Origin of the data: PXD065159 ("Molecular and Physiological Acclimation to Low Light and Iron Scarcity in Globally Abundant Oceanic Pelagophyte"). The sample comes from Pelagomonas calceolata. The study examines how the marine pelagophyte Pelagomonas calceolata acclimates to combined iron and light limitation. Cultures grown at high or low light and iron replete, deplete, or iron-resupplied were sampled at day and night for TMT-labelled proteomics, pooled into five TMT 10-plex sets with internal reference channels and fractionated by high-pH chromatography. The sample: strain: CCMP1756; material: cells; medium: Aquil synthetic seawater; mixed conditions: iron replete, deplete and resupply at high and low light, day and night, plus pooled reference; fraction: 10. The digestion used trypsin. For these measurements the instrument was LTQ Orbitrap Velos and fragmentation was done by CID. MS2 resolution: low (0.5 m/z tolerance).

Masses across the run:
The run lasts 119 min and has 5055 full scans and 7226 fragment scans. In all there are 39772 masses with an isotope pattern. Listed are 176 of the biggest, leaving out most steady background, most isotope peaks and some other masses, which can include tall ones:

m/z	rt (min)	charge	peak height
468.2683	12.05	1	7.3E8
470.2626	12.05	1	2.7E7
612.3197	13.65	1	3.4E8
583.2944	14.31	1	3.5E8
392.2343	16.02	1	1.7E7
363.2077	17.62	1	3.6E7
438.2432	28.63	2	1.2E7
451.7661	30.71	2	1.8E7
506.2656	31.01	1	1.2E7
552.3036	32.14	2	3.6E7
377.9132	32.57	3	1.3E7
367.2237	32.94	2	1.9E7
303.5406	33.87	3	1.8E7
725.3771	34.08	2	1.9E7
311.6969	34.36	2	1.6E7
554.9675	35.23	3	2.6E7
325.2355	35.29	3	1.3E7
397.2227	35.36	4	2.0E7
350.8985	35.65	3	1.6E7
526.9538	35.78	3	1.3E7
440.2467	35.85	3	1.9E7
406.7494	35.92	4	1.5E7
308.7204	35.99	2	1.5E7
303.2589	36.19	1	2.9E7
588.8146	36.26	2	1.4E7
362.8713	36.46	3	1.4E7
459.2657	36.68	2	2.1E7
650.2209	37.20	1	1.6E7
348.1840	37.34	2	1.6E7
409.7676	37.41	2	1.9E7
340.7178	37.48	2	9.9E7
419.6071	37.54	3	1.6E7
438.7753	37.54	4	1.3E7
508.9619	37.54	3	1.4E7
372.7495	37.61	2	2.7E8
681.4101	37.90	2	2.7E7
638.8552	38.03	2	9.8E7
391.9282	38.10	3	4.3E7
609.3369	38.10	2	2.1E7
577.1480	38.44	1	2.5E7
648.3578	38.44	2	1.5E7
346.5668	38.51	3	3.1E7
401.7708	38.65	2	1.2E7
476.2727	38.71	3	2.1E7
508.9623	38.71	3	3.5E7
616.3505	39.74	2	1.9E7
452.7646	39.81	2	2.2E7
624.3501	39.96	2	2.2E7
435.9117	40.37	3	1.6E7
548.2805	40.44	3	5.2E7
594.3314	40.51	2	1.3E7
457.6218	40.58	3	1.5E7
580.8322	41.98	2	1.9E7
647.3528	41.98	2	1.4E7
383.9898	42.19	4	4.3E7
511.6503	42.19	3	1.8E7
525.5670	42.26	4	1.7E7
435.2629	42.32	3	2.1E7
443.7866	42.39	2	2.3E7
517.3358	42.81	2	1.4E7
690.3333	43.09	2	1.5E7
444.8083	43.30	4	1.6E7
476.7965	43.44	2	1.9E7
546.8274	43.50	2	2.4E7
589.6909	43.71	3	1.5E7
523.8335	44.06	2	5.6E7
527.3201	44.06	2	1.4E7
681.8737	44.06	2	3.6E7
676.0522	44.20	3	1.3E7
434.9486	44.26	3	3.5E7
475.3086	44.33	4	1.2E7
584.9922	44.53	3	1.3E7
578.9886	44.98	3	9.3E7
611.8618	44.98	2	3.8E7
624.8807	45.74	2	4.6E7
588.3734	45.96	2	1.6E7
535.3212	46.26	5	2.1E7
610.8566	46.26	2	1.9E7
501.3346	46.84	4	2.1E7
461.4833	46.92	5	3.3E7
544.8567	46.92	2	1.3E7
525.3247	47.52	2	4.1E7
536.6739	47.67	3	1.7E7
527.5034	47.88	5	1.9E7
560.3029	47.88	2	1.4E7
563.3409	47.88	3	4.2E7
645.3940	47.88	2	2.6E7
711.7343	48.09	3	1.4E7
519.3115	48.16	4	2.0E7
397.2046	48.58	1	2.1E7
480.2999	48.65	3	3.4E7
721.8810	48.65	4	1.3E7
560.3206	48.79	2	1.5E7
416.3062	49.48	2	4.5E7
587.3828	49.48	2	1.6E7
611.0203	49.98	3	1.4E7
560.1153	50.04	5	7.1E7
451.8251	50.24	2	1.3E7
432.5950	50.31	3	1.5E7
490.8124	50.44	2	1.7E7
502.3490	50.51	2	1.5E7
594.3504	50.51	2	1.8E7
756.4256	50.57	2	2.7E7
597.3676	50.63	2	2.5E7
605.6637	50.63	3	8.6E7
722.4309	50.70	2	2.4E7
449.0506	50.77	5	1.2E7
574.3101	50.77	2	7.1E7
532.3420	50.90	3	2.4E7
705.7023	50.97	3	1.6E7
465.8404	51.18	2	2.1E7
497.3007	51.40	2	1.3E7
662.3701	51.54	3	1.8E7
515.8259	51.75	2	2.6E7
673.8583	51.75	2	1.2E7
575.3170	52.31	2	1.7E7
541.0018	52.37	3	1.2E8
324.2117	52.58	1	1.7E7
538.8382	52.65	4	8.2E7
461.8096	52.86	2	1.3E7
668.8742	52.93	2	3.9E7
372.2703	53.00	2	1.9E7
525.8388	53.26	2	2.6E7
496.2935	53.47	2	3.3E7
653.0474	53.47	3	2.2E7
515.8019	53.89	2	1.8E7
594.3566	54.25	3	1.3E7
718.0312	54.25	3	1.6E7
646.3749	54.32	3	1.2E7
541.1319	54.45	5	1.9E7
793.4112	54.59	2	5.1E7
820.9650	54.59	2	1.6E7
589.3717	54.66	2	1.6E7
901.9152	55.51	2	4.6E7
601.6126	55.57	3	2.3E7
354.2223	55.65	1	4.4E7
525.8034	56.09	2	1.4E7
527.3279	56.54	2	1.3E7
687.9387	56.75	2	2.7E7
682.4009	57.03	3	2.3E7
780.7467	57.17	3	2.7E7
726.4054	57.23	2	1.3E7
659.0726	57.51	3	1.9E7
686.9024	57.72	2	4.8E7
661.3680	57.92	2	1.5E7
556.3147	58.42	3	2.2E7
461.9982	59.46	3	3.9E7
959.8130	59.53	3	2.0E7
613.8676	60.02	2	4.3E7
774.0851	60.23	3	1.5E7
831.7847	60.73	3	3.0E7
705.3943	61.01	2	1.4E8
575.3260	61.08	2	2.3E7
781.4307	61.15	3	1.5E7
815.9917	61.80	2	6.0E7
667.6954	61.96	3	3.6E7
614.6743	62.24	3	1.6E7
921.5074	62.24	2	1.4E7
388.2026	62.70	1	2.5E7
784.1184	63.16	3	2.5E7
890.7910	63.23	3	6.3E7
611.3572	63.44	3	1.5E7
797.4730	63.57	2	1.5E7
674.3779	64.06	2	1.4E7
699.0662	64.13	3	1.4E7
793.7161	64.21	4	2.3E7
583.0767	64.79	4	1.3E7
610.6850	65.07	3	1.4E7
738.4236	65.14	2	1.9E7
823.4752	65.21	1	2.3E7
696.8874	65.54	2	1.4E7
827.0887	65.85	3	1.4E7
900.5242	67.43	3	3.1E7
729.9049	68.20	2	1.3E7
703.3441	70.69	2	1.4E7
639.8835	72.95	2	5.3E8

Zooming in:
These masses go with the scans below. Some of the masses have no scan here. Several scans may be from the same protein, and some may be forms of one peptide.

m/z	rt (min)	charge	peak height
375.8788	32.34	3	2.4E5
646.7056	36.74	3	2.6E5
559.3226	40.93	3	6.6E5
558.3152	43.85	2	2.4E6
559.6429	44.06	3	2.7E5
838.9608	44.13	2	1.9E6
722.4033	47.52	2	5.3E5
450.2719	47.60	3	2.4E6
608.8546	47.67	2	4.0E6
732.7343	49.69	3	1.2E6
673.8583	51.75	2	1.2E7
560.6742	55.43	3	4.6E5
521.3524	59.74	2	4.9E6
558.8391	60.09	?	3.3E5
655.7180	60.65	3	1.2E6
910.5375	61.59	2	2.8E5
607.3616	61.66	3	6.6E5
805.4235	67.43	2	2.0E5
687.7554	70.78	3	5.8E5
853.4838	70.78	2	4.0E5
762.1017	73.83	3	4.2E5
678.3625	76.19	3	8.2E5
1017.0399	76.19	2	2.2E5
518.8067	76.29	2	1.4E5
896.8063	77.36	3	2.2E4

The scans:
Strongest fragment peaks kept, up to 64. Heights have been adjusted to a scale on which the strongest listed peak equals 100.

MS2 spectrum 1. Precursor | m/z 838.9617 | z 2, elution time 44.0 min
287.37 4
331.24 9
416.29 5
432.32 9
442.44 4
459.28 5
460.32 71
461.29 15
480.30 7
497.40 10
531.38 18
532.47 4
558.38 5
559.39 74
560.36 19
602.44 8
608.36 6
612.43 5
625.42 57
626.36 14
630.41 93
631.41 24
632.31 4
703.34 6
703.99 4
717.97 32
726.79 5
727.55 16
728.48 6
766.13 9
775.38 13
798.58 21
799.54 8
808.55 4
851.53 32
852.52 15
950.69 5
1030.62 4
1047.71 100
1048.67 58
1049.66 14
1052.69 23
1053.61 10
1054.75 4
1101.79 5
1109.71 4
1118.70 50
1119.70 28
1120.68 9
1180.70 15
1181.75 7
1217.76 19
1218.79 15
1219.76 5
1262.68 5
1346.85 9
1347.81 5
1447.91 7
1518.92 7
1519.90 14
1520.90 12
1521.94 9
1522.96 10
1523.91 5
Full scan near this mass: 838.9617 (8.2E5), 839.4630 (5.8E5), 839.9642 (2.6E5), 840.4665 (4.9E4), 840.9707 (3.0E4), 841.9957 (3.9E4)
Likeliest peptide: [TMT6plex]-TEVAPVPEGAPRPQ
Posterior probability: 99%
Protein: NADH dehydrogenase [ubiquinone] 1 alpha subcomplex subunit 11 (PECAL_6P03040, A0A8J2T1R8)
Assigned peaks: 497.40 is y4 | 625.42 is y6 | 851.53 is y8 | 950.69 is y9 | 1047.71 is y10 | 1118.70 is y11 | 1217.76 is y12 | 1346.85 is y13 | 331.24 is b1 | 460.32 is b2 | 559.39 is b3 | 630.41 is b4 | 727.55 is b5 | 1052.69 is b8 | 1109.71 is b9 | 1180.70 is b10 | 766.13 is b13^2 | 480.30 is y4-NH3 | 608.36 is y6-NH3 | 1030.62 is y10-NH3 | 1101.79 is y11-NH3 | 442.44 is b2-H2O | 612.43 is b4-H2O | 808.55 is b6-H2O | 432.32 is a2 | 531.38 is a3 | 602.44 is a4 | 798.58 is a6 | 461.29 is b2 13C | 560.36 is b3 13C | 626.36 is y6 13C | 631.41 is b4 13C | 728.48 is b5 13C | 852.52 is y8 13C | 1048.67 is y10 13C | 1053.61 is b8 13C | 1119.70 is y11 13C | 1181.75 is b10 13C | 1218.79 is y12 13C | 1347.81 is y13 13C

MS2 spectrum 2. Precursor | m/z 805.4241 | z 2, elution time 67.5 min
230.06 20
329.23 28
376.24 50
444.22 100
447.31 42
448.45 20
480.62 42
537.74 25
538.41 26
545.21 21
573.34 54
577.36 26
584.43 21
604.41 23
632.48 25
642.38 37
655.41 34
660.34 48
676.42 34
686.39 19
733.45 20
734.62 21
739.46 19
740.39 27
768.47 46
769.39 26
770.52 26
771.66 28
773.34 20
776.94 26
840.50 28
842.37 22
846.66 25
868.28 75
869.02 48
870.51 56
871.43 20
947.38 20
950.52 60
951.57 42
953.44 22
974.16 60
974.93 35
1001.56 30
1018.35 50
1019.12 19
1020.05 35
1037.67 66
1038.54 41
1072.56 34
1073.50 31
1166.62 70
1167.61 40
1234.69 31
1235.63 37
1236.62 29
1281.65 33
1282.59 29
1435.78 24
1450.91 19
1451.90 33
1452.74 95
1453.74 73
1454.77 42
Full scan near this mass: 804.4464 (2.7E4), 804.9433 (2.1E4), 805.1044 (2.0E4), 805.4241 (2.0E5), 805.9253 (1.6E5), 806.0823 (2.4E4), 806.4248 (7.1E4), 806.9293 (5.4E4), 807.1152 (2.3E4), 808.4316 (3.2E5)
Likeliest peptide: [TMT6plex]-VDESPLMAYISR
Posterior probability: 99%
Protein: Ankyrin repeat domain-containing protein (PECAL_3P12920, A0A8J2WJP0)
Assigned peaks: 538.41 is y4 | 740.39 is y6 | 950.52 is y8 | 1037.67 is y9 | 1166.62 is y10 | 1281.65 is y11 | 329.23 is b1 | 444.22 is b2 | 573.34 is b3 | 660.34 is b4 | 870.51 is b6 | 1001.56 is b7 | 1072.56 is b8 | 1235.63 is b9 | 1435.78 is b11 | 642.38 is b4-H2O | 739.46 is b5-H2O | 545.21 is a3 | 632.48 is y11-H2O^2 or a4 | 871.43 is b6 13C | 951.57 is y8 13C | 1038.54 is y9 13C | 1167.61 is y10 13C | 1236.62 is b9 13C | 1282.59 is y11 13C

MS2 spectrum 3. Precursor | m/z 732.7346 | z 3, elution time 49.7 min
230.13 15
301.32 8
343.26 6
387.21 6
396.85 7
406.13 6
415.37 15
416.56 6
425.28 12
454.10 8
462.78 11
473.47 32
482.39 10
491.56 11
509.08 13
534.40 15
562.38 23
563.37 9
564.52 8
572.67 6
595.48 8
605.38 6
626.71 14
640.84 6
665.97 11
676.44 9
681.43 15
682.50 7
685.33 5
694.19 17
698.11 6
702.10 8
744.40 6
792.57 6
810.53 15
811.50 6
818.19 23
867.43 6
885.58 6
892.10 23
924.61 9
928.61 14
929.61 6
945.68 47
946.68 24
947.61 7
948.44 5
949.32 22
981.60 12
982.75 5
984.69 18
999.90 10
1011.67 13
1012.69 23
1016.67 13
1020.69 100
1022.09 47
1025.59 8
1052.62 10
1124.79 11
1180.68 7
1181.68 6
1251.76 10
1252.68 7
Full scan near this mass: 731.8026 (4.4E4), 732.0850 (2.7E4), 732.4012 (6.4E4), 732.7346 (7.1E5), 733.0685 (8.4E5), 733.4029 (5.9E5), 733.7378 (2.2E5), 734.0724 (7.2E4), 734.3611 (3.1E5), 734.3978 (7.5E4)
Likeliest peptide: [TMT6plex]-ANFFTGGGAQAPASTGK[TMT6plex]R
Posterior probability: 99%
Protein: Uncharacterized protein (PCAL00307_LOCUS5601, A0A6S8T4A8)
Assigned peaks: 945.68 is y7 | 473.47 is y7^2 | 1016.67 is y8 | 509.08 is y8^2 | 694.19 is y13^2 | 744.40 is y14^2 | 818.19 is y15^2 | 301.32 is b1 | 415.37 is b2 | 562.38 is b3 | 810.53 is b5 | 867.43 is b6 | 924.61 is b7 | 981.60 is b8 | 1052.62 is b9 | 1180.68 is b10 | 1251.76 is b11 | 1011.67 is b17^2 | 928.61 is y7-NH3 | 792.57 is b5-H2O | 534.40 is a3 | 681.43 is a4 | 626.71 is b11^2 or y17-H2O^3 | 563.37 is b3 13C | 811.50 is b5 13C | 929.61 is y7-NH3 13C | 946.68 is y7 13C | 982.75 is b8 13C | 1181.68 is b10 13C | 1252.68 is b11 13C

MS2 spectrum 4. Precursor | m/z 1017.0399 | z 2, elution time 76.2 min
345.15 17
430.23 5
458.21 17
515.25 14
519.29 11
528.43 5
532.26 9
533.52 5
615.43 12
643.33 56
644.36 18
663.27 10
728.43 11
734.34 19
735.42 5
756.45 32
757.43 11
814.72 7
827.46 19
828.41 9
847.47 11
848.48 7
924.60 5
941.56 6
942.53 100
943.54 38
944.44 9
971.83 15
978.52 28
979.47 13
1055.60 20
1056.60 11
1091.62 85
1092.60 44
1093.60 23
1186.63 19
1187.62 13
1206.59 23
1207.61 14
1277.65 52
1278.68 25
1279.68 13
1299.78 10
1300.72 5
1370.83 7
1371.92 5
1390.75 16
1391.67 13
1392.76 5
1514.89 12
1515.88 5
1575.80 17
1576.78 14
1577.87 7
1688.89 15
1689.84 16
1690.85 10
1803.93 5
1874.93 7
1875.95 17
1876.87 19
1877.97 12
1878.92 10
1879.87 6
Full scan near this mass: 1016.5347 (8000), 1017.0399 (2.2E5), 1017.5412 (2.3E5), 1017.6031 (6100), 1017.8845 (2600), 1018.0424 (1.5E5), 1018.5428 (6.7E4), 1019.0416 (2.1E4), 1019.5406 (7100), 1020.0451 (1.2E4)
Likeliest peptide: [TMT6plex]-DLGQIADIM[Oxidation]LAQLC[Carbamidomethyl]AR
Posterior probability: 99%
Protein: Clp R domain-containing protein (PCAL00307_LOCUS1198, A0A7S3ZK17)
Assigned peaks: 519.29 is y4 | 978.52 is y8 | 1091.62 is y9 | 1206.59 is y10 | 1277.65 is y11 | 1390.75 is y12 | 1575.80 is y14 | 1688.89 is y15 | 345.15 is b1 | 458.21 is b2 | 515.25 is b3 | 643.33 is b4 | 756.45 is b5 | 827.46 is b6 | 942.53 is b7 | 1055.60 is b8 | 1514.89 is b12 | 924.60 is b7-H2O | 430.23 is a2 | 615.43 is a4 | 728.43 is a5 | 644.36 is b4 13C | 757.43 is b5 13C | 828.41 is b6 13C | 943.54 is b7 13C | 979.47 is y8 13C | 1056.60 is b8 13C | 1092.60 is y9 13C | 1207.61 is y10 13C | 1278.68 is y11 13C | 1391.67 is y12 13C | 1515.88 is b12 13C | 1576.78 is y14 13C | 1689.84 is y15 13C

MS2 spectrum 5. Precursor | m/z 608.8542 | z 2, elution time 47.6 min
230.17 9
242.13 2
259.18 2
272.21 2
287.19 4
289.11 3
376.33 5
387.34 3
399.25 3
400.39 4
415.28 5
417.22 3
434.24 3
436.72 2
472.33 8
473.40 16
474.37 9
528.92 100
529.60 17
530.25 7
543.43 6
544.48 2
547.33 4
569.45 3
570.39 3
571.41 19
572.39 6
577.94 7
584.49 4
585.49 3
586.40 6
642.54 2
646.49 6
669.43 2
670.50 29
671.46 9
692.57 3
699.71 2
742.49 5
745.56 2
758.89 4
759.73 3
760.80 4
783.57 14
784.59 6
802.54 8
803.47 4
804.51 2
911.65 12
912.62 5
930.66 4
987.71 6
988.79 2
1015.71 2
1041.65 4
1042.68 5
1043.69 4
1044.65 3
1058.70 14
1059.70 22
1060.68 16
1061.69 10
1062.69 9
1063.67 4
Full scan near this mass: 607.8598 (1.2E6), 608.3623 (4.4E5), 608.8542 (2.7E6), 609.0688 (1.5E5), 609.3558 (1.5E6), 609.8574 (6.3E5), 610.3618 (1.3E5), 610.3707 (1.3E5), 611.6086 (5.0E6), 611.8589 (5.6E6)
Likeliest peptide: [TMT6plex]-GQGVVIQMR
Posterior probability: 99%
Protein: J domain-containing protein (PECAL_4P14430, A0A8J2SVN3)
Assigned peaks: 434.24 is y3 | 547.33 is y4 | 646.49 is y5 | 745.56 is y6 | 802.54 is y7 | 930.66 is y8 | 287.19 is b1 | 415.28 is b2 | 472.33 is b3 | 571.41 is b4 | 670.50 is b5 | 783.57 is b6 | 911.65 is b7 | 1042.68 is b8 | 417.22 is y3-NH3 | 259.18 is a1 | 387.34 is a2 | 543.43 is a4 | 572.39 is b4 13C | 671.46 is b5 13C | 784.59 is b6 13C | 803.47 is y7 13C | 1043.69 is b8 13C

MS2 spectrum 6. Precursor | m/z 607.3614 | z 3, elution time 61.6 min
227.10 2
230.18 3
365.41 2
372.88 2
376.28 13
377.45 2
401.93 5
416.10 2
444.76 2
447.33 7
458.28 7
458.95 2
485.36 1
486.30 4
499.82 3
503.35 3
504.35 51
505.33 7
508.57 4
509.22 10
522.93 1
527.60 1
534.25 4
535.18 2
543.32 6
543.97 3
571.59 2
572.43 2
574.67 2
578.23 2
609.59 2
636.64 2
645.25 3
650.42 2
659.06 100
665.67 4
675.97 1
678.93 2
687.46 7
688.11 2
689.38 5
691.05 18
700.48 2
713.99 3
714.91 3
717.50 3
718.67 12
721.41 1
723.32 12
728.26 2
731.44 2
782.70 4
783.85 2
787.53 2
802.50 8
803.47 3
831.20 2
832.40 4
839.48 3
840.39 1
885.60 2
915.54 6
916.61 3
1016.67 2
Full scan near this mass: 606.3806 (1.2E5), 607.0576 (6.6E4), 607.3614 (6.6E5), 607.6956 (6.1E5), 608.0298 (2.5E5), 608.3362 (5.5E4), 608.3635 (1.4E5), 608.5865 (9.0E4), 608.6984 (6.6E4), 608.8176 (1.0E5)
Likeliest peptide: [TMT6plex]-NTMIILTSNVGAK[TMT6plex]
Posterior probability: 99%
Protein: Clp R domain-containing protein (PCAL00307_LOCUS1198, A0A7S3ZK17)
Assigned peaks: 376.28 is y1 | 447.33 is y2 | 504.35 is y3 | 717.50 is y5 | 689.38 is b4 | 802.50 is b5 | 915.54 is b6 | 458.28 is b6^2 | 509.22 is b7^2 | 659.06 is b10^2 | 687.46 is b11^2 | 723.32 is b12^2 | 486.30 is y3-H2O | 700.48 is y5-NH3 | 499.82 is b7-H2O^2 | 543.32 is b8-H2O^2 | 713.99 is b12-H2O^2 | 377.45 is y1 13C | 505.33 is y3 13C | 803.47 is b5 13C | 916.61 is b6 13C

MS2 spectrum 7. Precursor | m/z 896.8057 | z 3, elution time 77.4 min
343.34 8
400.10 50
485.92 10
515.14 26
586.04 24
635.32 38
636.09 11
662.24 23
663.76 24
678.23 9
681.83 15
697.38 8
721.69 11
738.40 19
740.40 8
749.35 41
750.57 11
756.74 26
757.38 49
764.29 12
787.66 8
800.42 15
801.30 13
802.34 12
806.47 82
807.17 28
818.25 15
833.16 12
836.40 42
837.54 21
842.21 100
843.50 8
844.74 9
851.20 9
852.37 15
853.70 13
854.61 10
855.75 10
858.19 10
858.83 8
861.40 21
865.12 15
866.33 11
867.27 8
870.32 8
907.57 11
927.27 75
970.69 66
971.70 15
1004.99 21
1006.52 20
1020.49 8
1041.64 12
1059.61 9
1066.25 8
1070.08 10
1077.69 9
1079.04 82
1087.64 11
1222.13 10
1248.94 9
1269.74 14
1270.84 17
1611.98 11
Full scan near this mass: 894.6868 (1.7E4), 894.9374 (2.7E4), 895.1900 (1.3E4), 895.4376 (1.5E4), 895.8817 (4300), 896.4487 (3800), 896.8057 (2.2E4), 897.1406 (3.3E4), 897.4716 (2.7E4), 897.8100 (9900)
Likeliest peptide: [TMT6plex]-GVTVVDAVAEVGDAVAVASSFDPQR
Posterior probability: 99%
Protein: Uncharacterized protein (PECAL_2P02480, A0A8J2SHR0)
Assigned peaks: 400.10 is y3 | 515.14 is y4 | 662.24 is y5 | 749.35 is y6 | 836.40 is y7 | 907.57 is y8 | 1006.52 is y9 | 1077.69 is y10 | 681.83 is y13^2 | 343.34 is b5^2 | 800.42 is b6 | 1041.64 is b9 | 1269.74 is b11 | 635.32 is b11^2 | 663.76 is b12^2 | 721.69 is b13^2 | 757.38 is b14^2 | 1611.98 is b15 | 806.47 is b15^2 | 842.21 is b16^2 | 927.27 is b18^2 | 1087.64 is b21^2 | 818.25 is y7-H2O | 833.16 is b16-H2O^2 | 1004.99 is b20-H2O^2 | 843.50 is a7 | 970.69 is b19^2 or b8 | 837.54 is y7 13C

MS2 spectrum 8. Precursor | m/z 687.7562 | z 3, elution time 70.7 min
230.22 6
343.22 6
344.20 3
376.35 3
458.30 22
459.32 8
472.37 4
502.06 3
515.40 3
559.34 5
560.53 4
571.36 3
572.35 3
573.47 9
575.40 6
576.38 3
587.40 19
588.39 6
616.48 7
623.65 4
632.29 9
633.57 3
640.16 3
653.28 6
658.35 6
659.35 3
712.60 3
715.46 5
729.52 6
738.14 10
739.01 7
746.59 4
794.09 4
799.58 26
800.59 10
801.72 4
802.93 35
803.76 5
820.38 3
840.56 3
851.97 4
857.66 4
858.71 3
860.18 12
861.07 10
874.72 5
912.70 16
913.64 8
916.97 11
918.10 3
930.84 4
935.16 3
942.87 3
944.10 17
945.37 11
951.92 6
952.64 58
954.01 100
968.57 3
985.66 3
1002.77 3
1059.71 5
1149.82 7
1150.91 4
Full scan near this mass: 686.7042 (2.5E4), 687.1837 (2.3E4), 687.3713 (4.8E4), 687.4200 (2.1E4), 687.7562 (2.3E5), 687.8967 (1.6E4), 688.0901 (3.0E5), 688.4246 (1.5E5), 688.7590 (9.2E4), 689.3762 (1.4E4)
Likeliest peptide: [TMT6plex]-LDEVIIFQQLTK[TMT6plex]R
Posterior probability: 99%
Protein: Clp R domain-containing protein (PCAL00307_LOCUS1198, A0A7S3ZK17)
Assigned peaks: 633.57 is y3 | 746.59 is y4 | 874.72 is y5 | 1002.77 is y6 | 502.06 is y6^2 | 1149.82 is y7 | 575.40 is y7^2 | 632.29 is y8^2 | 738.14 is y10^2 | 802.93 is y11^2 | 860.18 is y12^2 | 343.22 is b1 | 458.30 is b2 | 587.40 is b3 | 799.58 is b5 | 912.70 is b6 | 1059.71 is b7 | 944.10 is b12^2 | 515.40 is y2-NH3 | 616.48 is y3-NH3 | 857.66 is y5-NH3 | 559.34 is a3 | 459.32 is b2 13C | 588.39 is b3 13C | 800.59 is b5 13C | 913.64 is b6 13C | 1150.91 is y7 13C

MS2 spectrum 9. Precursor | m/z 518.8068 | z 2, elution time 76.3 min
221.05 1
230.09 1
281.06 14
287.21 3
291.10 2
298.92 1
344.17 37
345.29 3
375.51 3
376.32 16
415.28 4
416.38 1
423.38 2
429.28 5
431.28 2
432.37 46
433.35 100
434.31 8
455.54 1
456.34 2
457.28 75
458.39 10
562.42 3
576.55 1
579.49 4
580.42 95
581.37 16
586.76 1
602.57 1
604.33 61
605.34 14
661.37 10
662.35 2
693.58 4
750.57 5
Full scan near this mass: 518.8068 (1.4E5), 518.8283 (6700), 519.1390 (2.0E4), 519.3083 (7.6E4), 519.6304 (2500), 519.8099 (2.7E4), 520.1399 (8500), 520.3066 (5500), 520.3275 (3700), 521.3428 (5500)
Likeliest peptide: [Acetyl]-MLGLFGK[TMT6plex]
Posterior probability: 99%
Protein: AAA+ ATPase domain-containing protein (PECAL_2P18730, A0A8J2WWN2)
Assigned peaks: 376.32 is y1 | 433.35 is y2 | 580.42 is y3 | 693.58 is y4 | 750.57 is y5 | 432.37 is y6^2 | 287.21 is b2 | 344.17 is b3 | 457.28 is b4 | 604.33 is b5 | 661.37 is b6 | 415.28 is y2-H2O | 562.42 is y3-H2O | 429.28 is a4 | 434.31 is y2 13C | 458.39 is b4 13C | 581.37 is y3 13C | 605.34 is b5 13C | 662.35 is b6 13C

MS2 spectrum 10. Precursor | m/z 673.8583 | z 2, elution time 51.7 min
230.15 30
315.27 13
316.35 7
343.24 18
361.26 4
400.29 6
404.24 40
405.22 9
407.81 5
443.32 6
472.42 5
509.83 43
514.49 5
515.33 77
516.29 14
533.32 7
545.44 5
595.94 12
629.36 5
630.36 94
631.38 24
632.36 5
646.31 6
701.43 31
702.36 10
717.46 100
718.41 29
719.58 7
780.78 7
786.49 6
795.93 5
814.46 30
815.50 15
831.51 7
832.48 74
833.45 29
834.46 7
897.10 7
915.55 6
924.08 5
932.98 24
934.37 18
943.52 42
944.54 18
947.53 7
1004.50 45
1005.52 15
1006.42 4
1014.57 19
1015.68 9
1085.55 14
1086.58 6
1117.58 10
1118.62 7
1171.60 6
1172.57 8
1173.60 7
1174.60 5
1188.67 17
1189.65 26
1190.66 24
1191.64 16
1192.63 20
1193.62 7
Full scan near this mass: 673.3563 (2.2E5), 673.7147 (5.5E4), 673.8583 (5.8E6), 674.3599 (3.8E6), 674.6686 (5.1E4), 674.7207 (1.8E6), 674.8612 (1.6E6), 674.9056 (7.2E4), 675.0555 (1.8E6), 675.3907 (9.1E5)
Likeliest peptide: [TMT6plex]-IGDDALEAASR
Posterior probability: 99%
Protein: Clp R domain-containing protein (PCAL00307_LOCUS1198, A0A7S3ZK17)
Assigned peaks: 404.24 is y4 | 533.32 is y5 | 646.31 is y6 | 717.46 is y7 | 832.48 is y8 | 947.53 is y9 | 1004.50 is y10 | 343.24 is b1 | 400.29 is b2 | 515.33 is b3 | 630.36 is b4 | 701.43 is b5 | 814.46 is b6 | 943.52 is b7 | 1014.57 is b8 | 1085.55 is b9 | 1172.57 is b10 | 629.36 is y6-NH3 | 315.27 is a1 | 786.49 is a6 | 915.55 is a7 | 405.22 is y4 13C | 631.38 is b4 13C | 702.36 is b5 13C | 718.41 is y7 13C | 815.50 is b6 13C | 833.45 is y8 13C | 944.54 is b7 13C | 1005.52 is y10 13C | 1015.68 is b8 13C | 1086.58 is b9 13C | 1173.60 is b10 13C

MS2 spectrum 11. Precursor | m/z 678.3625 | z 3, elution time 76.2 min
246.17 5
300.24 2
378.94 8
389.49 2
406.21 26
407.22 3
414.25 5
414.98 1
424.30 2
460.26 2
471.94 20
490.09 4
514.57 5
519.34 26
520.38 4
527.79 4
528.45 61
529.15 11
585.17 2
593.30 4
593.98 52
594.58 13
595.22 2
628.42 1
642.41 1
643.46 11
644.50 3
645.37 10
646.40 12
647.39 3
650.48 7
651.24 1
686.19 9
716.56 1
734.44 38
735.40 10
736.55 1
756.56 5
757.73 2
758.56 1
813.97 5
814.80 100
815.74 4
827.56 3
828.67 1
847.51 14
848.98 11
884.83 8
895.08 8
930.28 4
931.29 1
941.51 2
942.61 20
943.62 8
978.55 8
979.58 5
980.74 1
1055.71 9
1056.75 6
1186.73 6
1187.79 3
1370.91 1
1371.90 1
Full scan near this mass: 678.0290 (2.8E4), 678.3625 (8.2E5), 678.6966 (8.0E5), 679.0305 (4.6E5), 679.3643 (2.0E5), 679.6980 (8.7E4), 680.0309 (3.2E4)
The same neutral mass as scan 4, in a different charge state and at about the same time. Recurring here: that scan's b4, b5, b6, b7, b8, y4 and y8.
Likeliest peptide: [TMT6plex]-DLGQIADIM[Oxidation]LAQLC[Carbamidomethyl]AR
Posterior probability: 99%
Protein: Clp R domain-containing protein (PCAL00307_LOCUS1198, A0A7S3ZK17)
Assigned peaks: 246.17 is y2 | 406.21 is y3 | 519.34 is y4 | 978.55 is y8 | 490.09 is y8^2 | 643.46 is b4 | 756.56 is b5 | 378.94 is b5^2 | 827.56 is b6 | 942.61 is b7 | 471.94 is b7^2 | 1055.71 is b8 | 528.45 is b8^2 | 814.80 is b13^2 | 930.28 is b15^2 | 407.22 is y3 13C | 520.38 is y4 13C | 644.50 is b4 13C | 757.73 is b5 13C | 828.67 is b6 13C | 943.62 is b7 13C | 979.58 is y8 13C | 1056.75 is b8 13C

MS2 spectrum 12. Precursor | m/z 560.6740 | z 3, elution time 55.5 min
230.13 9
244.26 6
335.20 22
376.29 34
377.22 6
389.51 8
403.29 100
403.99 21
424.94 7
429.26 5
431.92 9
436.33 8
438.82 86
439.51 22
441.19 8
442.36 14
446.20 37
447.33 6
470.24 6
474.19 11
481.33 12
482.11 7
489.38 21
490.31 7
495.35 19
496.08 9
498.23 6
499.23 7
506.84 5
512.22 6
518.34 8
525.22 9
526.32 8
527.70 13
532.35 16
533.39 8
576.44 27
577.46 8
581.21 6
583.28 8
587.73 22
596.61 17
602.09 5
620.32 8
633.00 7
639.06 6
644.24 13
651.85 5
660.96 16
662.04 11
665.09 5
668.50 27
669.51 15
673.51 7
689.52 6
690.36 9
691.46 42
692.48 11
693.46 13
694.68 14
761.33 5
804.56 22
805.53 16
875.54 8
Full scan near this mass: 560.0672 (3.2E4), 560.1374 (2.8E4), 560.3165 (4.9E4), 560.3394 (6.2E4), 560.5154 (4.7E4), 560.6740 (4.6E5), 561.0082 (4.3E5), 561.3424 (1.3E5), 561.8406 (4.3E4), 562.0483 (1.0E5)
Likeliest peptide: [TMT6plex]-LVPEHAIDSIK[TMT6plex]
Posterior probability: 99%
Protein: AP2/ERF domain-containing protein (PECAL_3P19310, A0A8J2SSH3)
Assigned peaks: 376.29 is y1 | 489.38 is y2 | 576.44 is y3 | 691.46 is y4 | 804.56 is y5 | 875.54 is y6 | 506.84 is y7^2 | 442.36 is b2 | 668.50 is b4 | 495.35 is b7^2 | 596.61 is b9^2 | 673.51 is y4-H2O | 377.22 is y1 13C | 490.31 is y2 13C | 577.46 is y3 13C | 692.48 is y4 13C

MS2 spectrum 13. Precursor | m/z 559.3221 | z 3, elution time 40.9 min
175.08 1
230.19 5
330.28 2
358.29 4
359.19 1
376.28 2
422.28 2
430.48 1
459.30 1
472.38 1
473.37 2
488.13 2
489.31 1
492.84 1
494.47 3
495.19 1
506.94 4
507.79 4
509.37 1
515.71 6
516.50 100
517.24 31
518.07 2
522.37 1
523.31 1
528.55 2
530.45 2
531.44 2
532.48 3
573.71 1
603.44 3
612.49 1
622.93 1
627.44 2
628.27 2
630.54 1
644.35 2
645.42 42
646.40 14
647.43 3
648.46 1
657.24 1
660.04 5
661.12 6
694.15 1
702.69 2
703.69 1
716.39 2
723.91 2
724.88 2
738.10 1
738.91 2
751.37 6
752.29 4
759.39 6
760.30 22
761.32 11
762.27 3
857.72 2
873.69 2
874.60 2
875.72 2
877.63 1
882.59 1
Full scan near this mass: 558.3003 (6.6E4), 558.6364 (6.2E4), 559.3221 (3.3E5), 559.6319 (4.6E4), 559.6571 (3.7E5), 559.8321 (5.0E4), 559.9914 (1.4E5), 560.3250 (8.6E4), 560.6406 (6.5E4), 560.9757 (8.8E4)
Likeliest peptide: [TMT6plex]-QTADGPTIMK[TMT6plex]R
Posterior probability: 95%
Protein: Uncharacterized protein (PECAL_2P01750, A0A8J2WYT4)
Assigned peaks: 532.48 is y2 | 516.50 is y7^2 | 660.04 is y10^2 | 358.29 is b1 | 530.45 is b3 | 645.42 is b4 | 751.37 is b10^2 | 359.19 is b1 13C | 646.40 is b4 13C

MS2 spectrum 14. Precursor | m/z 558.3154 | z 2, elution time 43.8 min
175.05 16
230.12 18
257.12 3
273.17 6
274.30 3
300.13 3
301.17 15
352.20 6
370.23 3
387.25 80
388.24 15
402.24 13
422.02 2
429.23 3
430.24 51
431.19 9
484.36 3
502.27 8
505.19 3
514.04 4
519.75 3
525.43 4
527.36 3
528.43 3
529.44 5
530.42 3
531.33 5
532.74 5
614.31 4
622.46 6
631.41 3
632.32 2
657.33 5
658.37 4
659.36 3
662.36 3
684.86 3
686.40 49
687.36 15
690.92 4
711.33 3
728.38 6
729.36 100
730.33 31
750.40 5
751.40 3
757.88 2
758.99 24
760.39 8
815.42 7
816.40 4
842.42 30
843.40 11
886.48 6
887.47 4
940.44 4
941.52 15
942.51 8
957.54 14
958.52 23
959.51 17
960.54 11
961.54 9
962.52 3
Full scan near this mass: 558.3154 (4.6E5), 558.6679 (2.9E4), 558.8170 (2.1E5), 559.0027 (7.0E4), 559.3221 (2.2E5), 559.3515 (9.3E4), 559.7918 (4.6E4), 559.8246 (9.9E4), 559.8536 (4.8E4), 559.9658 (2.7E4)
Likeliest peptide: [TMT6plex]-AEPSDLVR
Posterior probability: 99%
Protein: ClpX-type ZB domain-containing protein (PECAL_1P31420, A0A8J2S721)
Assigned peaks: 175.05 is y1 | 387.25 is y3 | 502.27 is y4 | 686.40 is y6 | 815.42 is y7 | 301.17 is b1 | 430.24 is b2 | 527.36 is b3 | 614.31 is b4 | 729.36 is b5 | 842.42 is b6 | 941.52 is b7 | 257.12 is y2-NH3 | 370.23 is y3-NH3 | 484.36 is y4-H2O | 711.33 is b5-H2O | 273.17 is a1 | 402.24 is a2 | 388.24 is y3 13C | 431.19 is b2 13C | 687.36 is y6 13C | 730.33 is b5 13C | 816.40 is y7 13C | 843.40 is b6 13C | 942.51 is b7 13C

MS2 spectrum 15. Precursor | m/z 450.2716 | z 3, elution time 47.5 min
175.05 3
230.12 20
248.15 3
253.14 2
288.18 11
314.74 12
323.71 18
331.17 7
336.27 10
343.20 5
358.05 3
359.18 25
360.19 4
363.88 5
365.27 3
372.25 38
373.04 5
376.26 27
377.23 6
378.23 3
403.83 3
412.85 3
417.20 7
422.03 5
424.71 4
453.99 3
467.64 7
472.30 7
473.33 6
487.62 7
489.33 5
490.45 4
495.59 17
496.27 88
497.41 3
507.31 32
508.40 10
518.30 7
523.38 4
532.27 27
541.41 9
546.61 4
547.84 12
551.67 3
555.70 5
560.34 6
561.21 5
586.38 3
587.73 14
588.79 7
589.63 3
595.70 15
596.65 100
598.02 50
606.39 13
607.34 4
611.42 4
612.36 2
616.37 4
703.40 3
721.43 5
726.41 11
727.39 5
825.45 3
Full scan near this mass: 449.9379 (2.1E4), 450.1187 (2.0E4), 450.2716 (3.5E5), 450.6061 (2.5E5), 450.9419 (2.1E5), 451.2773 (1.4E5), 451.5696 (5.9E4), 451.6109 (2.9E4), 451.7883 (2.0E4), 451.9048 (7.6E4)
Likeliest peptide: [TMT6plex]-ELRDVMK[TMT6plex]
Posterior probability: 99%
Protein: Clp R domain-containing protein (PCAL00307_LOCUS1198, A0A7S3ZK17)
Assigned peaks: 376.26 is y1 | 507.31 is y2 | 606.39 is y3 | 721.43 is y4 | 496.27 is y6^2 | 359.18 is b1 | 472.30 is b2 | 314.74 is b3^2 | 372.25 is b4^2 | 489.33 is y2-H2O | 726.41 is b4-NH3 | 360.19 is b1 13C | 377.23 is y1 13C | 508.40 is y2 13C | 607.34 is y3 13C | 727.39 is b4-NH3 13C

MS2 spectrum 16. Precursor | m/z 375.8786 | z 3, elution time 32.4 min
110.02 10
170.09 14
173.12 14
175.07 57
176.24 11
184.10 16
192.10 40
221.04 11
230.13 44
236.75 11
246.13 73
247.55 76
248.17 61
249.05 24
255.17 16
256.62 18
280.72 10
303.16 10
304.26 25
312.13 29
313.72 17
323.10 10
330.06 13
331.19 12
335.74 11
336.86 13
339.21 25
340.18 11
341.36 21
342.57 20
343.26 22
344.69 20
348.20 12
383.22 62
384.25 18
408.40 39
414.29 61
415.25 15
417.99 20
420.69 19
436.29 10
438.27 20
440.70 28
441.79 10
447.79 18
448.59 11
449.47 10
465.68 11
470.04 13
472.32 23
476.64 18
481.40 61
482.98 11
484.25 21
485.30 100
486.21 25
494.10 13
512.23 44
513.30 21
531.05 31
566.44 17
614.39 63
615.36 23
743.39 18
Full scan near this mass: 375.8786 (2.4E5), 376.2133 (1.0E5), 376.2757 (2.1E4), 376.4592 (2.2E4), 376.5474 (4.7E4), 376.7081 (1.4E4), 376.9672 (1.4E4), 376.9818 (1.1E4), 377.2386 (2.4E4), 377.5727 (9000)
Likeliest peptide: [TMT6plex]-LAAEEHAR
Posterior probability: 99%
Protein: Ion transport domain-containing protein (PECAL_1P16130, A0A8J2S5I1)
Assigned peaks: 175.07 is y1 | 246.13 is y2 | 383.22 is y3 | 192.10 is y3^2 | 512.23 is y4 | 256.62 is y4^2 | 343.26 is b1 | 414.29 is b2 | 485.30 is b3 | 614.39 is b4 | 743.39 is b5 | 440.70 is b6^2 | 110.02 is imm H | 384.25 is y3 13C | 415.25 is b2 13C | 486.21 is b3 13C | 615.36 is b4 13C

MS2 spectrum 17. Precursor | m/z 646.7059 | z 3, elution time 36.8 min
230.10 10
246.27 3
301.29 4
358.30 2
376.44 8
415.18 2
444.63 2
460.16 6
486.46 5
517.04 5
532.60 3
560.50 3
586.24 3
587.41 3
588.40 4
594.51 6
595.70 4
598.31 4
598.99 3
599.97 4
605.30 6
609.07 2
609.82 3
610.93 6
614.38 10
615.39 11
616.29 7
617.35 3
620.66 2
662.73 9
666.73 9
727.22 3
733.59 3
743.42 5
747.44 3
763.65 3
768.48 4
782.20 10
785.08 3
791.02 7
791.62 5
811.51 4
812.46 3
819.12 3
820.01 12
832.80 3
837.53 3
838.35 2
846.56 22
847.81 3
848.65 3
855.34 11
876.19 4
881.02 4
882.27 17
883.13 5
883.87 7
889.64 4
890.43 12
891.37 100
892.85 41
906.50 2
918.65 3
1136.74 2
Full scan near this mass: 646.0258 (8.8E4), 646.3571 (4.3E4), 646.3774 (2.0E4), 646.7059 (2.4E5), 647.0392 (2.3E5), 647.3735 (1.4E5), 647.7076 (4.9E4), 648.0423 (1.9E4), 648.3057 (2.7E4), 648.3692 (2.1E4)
Likeliest peptide: [TMT6plex]-AGGAEQYNANK[TMT6plex]K[TMT6plex]
Posterior probability: 99%
Protein: a variant or close relative of HTH TFE/IIEalpha-type domain-containing protein (PECAL_6P12460, A0A8J2T218)
Assigned peaks: 376.44 is y1 | 733.59 is y2 | 918.65 is y4 | 662.73 is y7^2 | 727.22 is y8^2 | 791.02 is y10^2 | 301.29 is b1 | 486.46 is b4 | 615.39 is b5 | 743.42 is b6 | 906.50 is b7 | 782.20 is b11^2 or y10-H2O^2

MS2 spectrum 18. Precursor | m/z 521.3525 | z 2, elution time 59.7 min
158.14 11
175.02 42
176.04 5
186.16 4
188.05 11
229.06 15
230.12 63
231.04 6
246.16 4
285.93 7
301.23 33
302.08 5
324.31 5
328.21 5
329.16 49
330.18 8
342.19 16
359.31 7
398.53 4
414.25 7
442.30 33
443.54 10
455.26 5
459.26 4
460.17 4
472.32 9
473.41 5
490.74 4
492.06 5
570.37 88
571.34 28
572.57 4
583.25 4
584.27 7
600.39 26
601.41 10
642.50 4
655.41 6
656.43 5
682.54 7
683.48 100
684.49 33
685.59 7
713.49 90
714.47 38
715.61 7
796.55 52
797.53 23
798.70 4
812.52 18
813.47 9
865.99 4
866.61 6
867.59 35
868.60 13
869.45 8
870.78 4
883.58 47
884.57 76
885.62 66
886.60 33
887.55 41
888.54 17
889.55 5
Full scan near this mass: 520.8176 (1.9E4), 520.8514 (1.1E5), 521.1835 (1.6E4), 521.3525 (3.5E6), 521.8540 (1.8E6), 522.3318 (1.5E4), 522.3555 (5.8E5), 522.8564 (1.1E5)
Likeliest peptide: [TMT6plex]-VIQILAR
Posterior probability: 99%
Protein: Clp R domain-containing protein (PCAL00307_LOCUS1198, A0A7S3ZK17)
Assigned peaks: 175.02 is y1 | 246.16 is y2 | 359.31 is y3 | 472.32 is y4 | 600.39 is y5 | 713.49 is y6 | 329.16 is b1 | 442.30 is b2 | 570.37 is b3 | 683.48 is b4 | 796.55 is b5 | 867.59 is b6 | 158.14 is y1-NH3 | 229.06 is y2-NH3 | 342.19 is y3-NH3 | 455.26 is y4-NH3 | 301.23 is a1 | 414.25 is a2 | 571.34 is b3 13C | 601.41 is y5 13C | 684.49 is b4 13C | 714.47 is y6 13C | 797.53 is b5 13C | 868.60 is b6 13C

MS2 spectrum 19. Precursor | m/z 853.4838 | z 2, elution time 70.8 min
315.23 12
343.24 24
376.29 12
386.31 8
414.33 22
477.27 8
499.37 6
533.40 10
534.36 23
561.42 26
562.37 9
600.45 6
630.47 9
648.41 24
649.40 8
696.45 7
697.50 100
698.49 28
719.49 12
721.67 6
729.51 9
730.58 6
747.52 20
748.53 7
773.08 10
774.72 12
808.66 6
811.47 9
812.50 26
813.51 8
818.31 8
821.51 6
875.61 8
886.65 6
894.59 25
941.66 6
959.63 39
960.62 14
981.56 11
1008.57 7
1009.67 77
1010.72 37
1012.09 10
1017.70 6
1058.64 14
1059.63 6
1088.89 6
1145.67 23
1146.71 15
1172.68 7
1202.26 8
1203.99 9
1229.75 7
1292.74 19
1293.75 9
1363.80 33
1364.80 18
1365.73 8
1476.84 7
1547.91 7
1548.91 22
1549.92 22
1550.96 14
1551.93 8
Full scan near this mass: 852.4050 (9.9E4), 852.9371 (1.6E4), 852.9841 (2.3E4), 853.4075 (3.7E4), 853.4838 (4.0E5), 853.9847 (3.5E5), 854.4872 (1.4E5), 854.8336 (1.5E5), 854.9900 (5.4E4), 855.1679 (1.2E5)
Likeliest peptide: [TMT6plex]-IAFSVFDYGTK[TMT6plex]
Posterior probability: 99%
Protein: Ion transport domain-containing protein (PECAL_1P16130, A0A8J2S5I1)
Assigned peaks: 376.29 is y1 | 477.27 is y2 | 534.36 is y3 | 697.50 is y4 | 812.50 is y5 | 959.63 is y6 | 1058.64 is y7 | 1145.67 is y8 | 1292.74 is y9 | 1363.80 is y10 | 343.24 is b1 | 414.33 is b2 | 561.42 is b3 | 648.41 is b4 | 747.52 is b5 | 894.59 is b6 | 1009.67 is b7 | 1172.68 is b8 | 1229.75 is b9 | 941.66 is y6-H2O | 630.47 is b4-H2O | 729.51 is b5-H2O | 315.23 is a1 | 386.31 is a2 | 533.40 is a3 | 719.49 is a5 | 562.37 is b3 13C | 649.40 is b4 13C | 698.49 is y4 13C | 748.53 is b5 13C | 813.51 is y5 13C | 960.62 is y6 13C | 1010.72 is b7 13C | 1059.63 is y7 13C | 1146.71 is y8 13C | 1293.75 is y9 13C | 1364.80 is y10 13C

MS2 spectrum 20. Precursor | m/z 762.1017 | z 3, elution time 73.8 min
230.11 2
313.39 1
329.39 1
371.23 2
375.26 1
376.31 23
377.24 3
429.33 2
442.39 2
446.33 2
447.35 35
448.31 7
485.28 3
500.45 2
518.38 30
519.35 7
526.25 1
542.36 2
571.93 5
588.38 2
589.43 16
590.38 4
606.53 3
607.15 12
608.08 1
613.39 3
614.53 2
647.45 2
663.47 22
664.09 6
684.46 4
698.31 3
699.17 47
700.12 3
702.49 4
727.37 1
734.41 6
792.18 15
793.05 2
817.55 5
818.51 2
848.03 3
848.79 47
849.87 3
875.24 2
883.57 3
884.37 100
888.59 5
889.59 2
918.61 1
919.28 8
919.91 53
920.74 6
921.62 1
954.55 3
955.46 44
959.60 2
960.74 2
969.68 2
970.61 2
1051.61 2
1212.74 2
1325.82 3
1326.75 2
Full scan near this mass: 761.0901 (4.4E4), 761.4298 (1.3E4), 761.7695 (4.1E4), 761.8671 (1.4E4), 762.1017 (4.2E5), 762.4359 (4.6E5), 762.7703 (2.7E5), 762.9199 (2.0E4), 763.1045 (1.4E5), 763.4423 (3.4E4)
Likeliest peptide: [TMT6plex]-VAAAAAGDLGDALAADLAAAK[TMT6plex]
Posterior probability: 99%
Protein: Uncharacterized protein (PCAL00307_LOCUS22372, A0A7S4A8E8)
Assigned peaks: 376.31 is y1 | 447.35 is y2 | 518.38 is y3 | 589.43 is y4 | 702.49 is y5 | 817.55 is y6 | 888.59 is y7 | 959.60 is y8 | 542.36 is b4 | 613.39 is b5 | 969.68 is b9 | 1212.74 is b12 | 607.15 is b12^2 | 1325.82 is b13 | 663.47 is b13^2 | 699.17 is b14^2 | 734.41 is b15^2 | 848.79 is b17^2 | 884.37 is b18^2 | 919.91 is b19^2 | 955.46 is b20^2 | 429.33 is y2-H2O | 500.45 is y3-H2O | 792.18 is b16^2 or y15-H2O^2 | 377.24 is y1 13C | 448.31 is y2 13C | 519.35 is y3 13C | 590.38 is y4 13C | 818.51 is y6 13C | 889.59 is y7 13C | 960.74 is y8 13C | 970.61 is b9 13C | 1326.75 is b13 13C

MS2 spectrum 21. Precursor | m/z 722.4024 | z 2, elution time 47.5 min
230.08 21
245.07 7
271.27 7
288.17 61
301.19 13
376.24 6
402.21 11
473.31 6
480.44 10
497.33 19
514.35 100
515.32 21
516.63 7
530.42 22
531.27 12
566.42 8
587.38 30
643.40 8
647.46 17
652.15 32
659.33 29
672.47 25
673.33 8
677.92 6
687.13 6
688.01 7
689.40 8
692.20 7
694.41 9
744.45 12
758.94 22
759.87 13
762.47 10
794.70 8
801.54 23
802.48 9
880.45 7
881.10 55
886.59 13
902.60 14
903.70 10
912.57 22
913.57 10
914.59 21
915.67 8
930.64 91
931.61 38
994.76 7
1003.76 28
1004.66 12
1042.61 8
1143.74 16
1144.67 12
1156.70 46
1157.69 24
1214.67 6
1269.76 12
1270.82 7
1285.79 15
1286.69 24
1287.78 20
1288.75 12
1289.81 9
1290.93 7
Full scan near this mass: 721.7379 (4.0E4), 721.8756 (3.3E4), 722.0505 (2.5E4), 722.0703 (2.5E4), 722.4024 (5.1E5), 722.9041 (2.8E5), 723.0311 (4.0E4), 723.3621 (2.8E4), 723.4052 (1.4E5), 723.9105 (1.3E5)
Likeliest peptide: [TMT6plex]-ATQGLTEPEIR
Posterior probability: 99%
Protein: Uncharacterized protein (PCAL00307_LOCUS9444, A0A7S3ZU15)
Assigned peaks: 288.17 is y2 | 514.35 is y4 | 643.40 is y5 | 744.45 is y6 | 914.59 is y8 | 1042.61 is y9 | 1143.74 is y10 | 301.19 is b1 | 402.21 is b2 | 530.42 is b3 | 587.38 is b4 | 801.54 is b6 | 930.64 is b7 | 1156.70 is b9 | 1269.76 is b10 | 271.27 is y2-NH3 | 497.33 is y4-NH3 | 912.57 is b7-H2O | 672.47 is a5 | 902.60 is a7 | 515.32 is y4 13C | 802.48 is b6 13C | 915.67 is y8 13C | 931.61 is b7 13C | 1144.67 is y10 13C | 1157.69 is b9 13C | 1270.82 is b10 13C

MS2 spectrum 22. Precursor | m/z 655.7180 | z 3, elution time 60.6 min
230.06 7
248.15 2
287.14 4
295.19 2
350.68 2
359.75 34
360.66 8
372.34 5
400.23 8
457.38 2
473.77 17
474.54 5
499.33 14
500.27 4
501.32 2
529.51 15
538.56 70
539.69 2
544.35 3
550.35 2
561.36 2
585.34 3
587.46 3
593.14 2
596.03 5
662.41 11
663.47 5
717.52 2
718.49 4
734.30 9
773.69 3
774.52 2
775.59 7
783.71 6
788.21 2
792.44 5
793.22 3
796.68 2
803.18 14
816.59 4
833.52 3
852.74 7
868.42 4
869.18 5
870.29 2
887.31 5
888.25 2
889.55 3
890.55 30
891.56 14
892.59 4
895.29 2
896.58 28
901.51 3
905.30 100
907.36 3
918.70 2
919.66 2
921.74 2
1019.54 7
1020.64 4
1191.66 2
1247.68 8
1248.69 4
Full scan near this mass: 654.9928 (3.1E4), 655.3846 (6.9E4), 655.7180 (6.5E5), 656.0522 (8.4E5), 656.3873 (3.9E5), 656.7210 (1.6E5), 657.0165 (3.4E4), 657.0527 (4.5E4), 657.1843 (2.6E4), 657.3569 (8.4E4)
Likeliest peptide: [TMT6plex]-GIVYIDEIDK[TMT6plex]VSR
Posterior probability: 99%
Protein: ClpX-type ZB domain-containing protein (PECAL_1P31420, A0A8J2S721)
Assigned peaks: 718.49 is y4 | 359.75 is y4^2 | 833.52 is y5 | 473.77 is y6^2 | 538.56 is y7^2 | 596.03 is y8^2 | 734.30 is y10^2 | 287.14 is b1 | 400.23 is b2 | 499.33 is b3 | 662.41 is b4 | 775.59 is b5 | 890.55 is b6 | 1019.54 is b7 | 1247.68 is b9 | 803.18 is b10^2 | 529.51 is y7-H2O^2 | 372.34 is a2 | 500.27 is b3 13C | 663.47 is b4 13C | 891.56 is b6 13C | 1020.64 is b7 13C | 1248.69 is b9 13C

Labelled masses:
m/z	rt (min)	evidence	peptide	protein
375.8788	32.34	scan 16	[TMT6plex]-LAAEEHAR	Ion transport domain-containing protein (A0A8J2S5I1)
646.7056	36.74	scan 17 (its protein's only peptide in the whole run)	[TMT6plex]-AGGAEQYNANK[TMT6plex]K[TMT6plex]	a variant or close relative of HTH TFE/IIEalpha-type domain-containing protein (A0A8J2T218) (rests on one peptide)
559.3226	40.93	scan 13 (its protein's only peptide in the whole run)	[TMT6plex]-QTADGPTIMK[TMT6plex]R	Uncharacterized protein (A0A8J2WYT4) (rests on one peptide)
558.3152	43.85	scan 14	[TMT6plex]-AEPSDLVR	ClpX-type ZB domain-containing protein (A0A8J2S721)
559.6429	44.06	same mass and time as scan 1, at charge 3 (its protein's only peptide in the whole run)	[TMT6plex]-TEVAPVPEGAPRPQ	NADH dehydrogenase [ubiquinone] 1 alpha subcomplex subunit 11 (A0A8J2T1R8) (rests on one peptide)
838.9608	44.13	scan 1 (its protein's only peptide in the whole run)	[TMT6plex]-TEVAPVPEGAPRPQ	NADH dehydrogenase [ubiquinone] 1 alpha subcomplex subunit 11 (A0A8J2T1R8) (rests on one peptide)
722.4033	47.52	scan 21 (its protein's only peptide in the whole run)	[TMT6plex]-ATQGLTEPEIR	Uncharacterized protein (A0A7S3ZU15) (rests on one peptide)
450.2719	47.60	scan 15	[TMT6plex]-ELRDVMK[TMT6plex]	Clp R domain-containing protein (A0A7S3ZK17)
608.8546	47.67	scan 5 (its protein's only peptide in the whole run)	[TMT6plex]-GQGVVIQMR	J domain-containing protein (A0A8J2SVN3) (rests on one peptide)
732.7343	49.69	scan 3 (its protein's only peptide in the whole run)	[TMT6plex]-ANFFTGGGAQAPASTGK[TMT6plex]R	Uncharacterized protein (A0A6S8T4A8) (rests on one peptide)
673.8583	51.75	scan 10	[TMT6plex]-IGDDALEAASR	Clp R domain-containing protein (A0A7S3ZK17)
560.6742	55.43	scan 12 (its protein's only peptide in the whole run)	[TMT6plex]-LVPEHAIDSIK[TMT6plex]	AP2/ERF domain-containing protein (A0A8J2SSH3) (rests on one peptide)
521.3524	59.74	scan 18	[TMT6plex]-VIQILAR	Clp R domain-containing protein (A0A7S3ZK17)
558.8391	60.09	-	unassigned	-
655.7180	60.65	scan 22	[TMT6plex]-GIVYIDEIDK[TMT6plex]VSR	ClpX-type ZB domain-containing protein (A0A8J2S721)
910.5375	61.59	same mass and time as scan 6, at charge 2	[TMT6plex]-NTMIILTSNVGAK[TMT6plex]	Clp R domain-containing protein (A0A7S3ZK17)
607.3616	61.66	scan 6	[TMT6plex]-NTMIILTSNVGAK[TMT6plex]	Clp R domain-containing protein (A0A7S3ZK17)
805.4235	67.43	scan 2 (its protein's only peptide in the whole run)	[TMT6plex]-VDESPLMAYISR	Ankyrin repeat domain-containing protein (A0A8J2WJP0) (rests on one peptide)
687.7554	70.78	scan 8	[TMT6plex]-LDEVIIFQQLTK[TMT6plex]R	Clp R domain-containing protein (A0A7S3ZK17)
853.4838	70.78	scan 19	[TMT6plex]-IAFSVFDYGTK[TMT6plex]	Ion transport domain-containing protein (A0A8J2S5I1)
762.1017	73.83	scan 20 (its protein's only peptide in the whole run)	[TMT6plex]-VAAAAAGDLGDALAADLAAAK[TMT6plex]	Uncharacterized protein (A0A7S4A8E8) (rests on one peptide)
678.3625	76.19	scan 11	[TMT6plex]-DLGQIADIM[Oxidation]LAQLC[Carbamidomethyl]AR	Clp R domain-containing protein (A0A7S3ZK17)
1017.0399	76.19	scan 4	[TMT6plex]-DLGQIADIM[Oxidation]LAQLC[Carbamidomethyl]AR	Clp R domain-containing protein (A0A7S3ZK17)
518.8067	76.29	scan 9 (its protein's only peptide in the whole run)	[Acetyl]-MLGLFGK[TMT6plex]	AAA+ ATPase domain-containing protein (A0A8J2WWN2) (rests on one peptide)
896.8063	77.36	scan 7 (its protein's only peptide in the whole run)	[TMT6plex]-GVTVVDAVAEVGDAVAVASSFDPQR	Uncharacterized protein (A0A8J2SHR0) (rests on one peptide)

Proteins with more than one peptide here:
- Scans 4, 6, 8, 10, 11, 15 and 18: 6 peptides of Clp R domain-containing protein (PCAL00307_LOCUS1198, A0A7S3ZK17). These scans cover residues 194-200, 368-378, 421-427, 658-670 and 719-747 of its 833 residues.
- Scans 14 and 22: 2 peptides of ClpX-type ZB domain-containing protein (PECAL_1P31420, A0A8J2S721). These scans cover residues 268-280 and 394-401 of its 536 residues.
- Scans 16 and 19: 2 peptides of Ion transport domain-containing protein (PECAL_1P16130, A0A8J2S5I1). These scans cover residues 599-606 and 804-814 of its 1958 residues.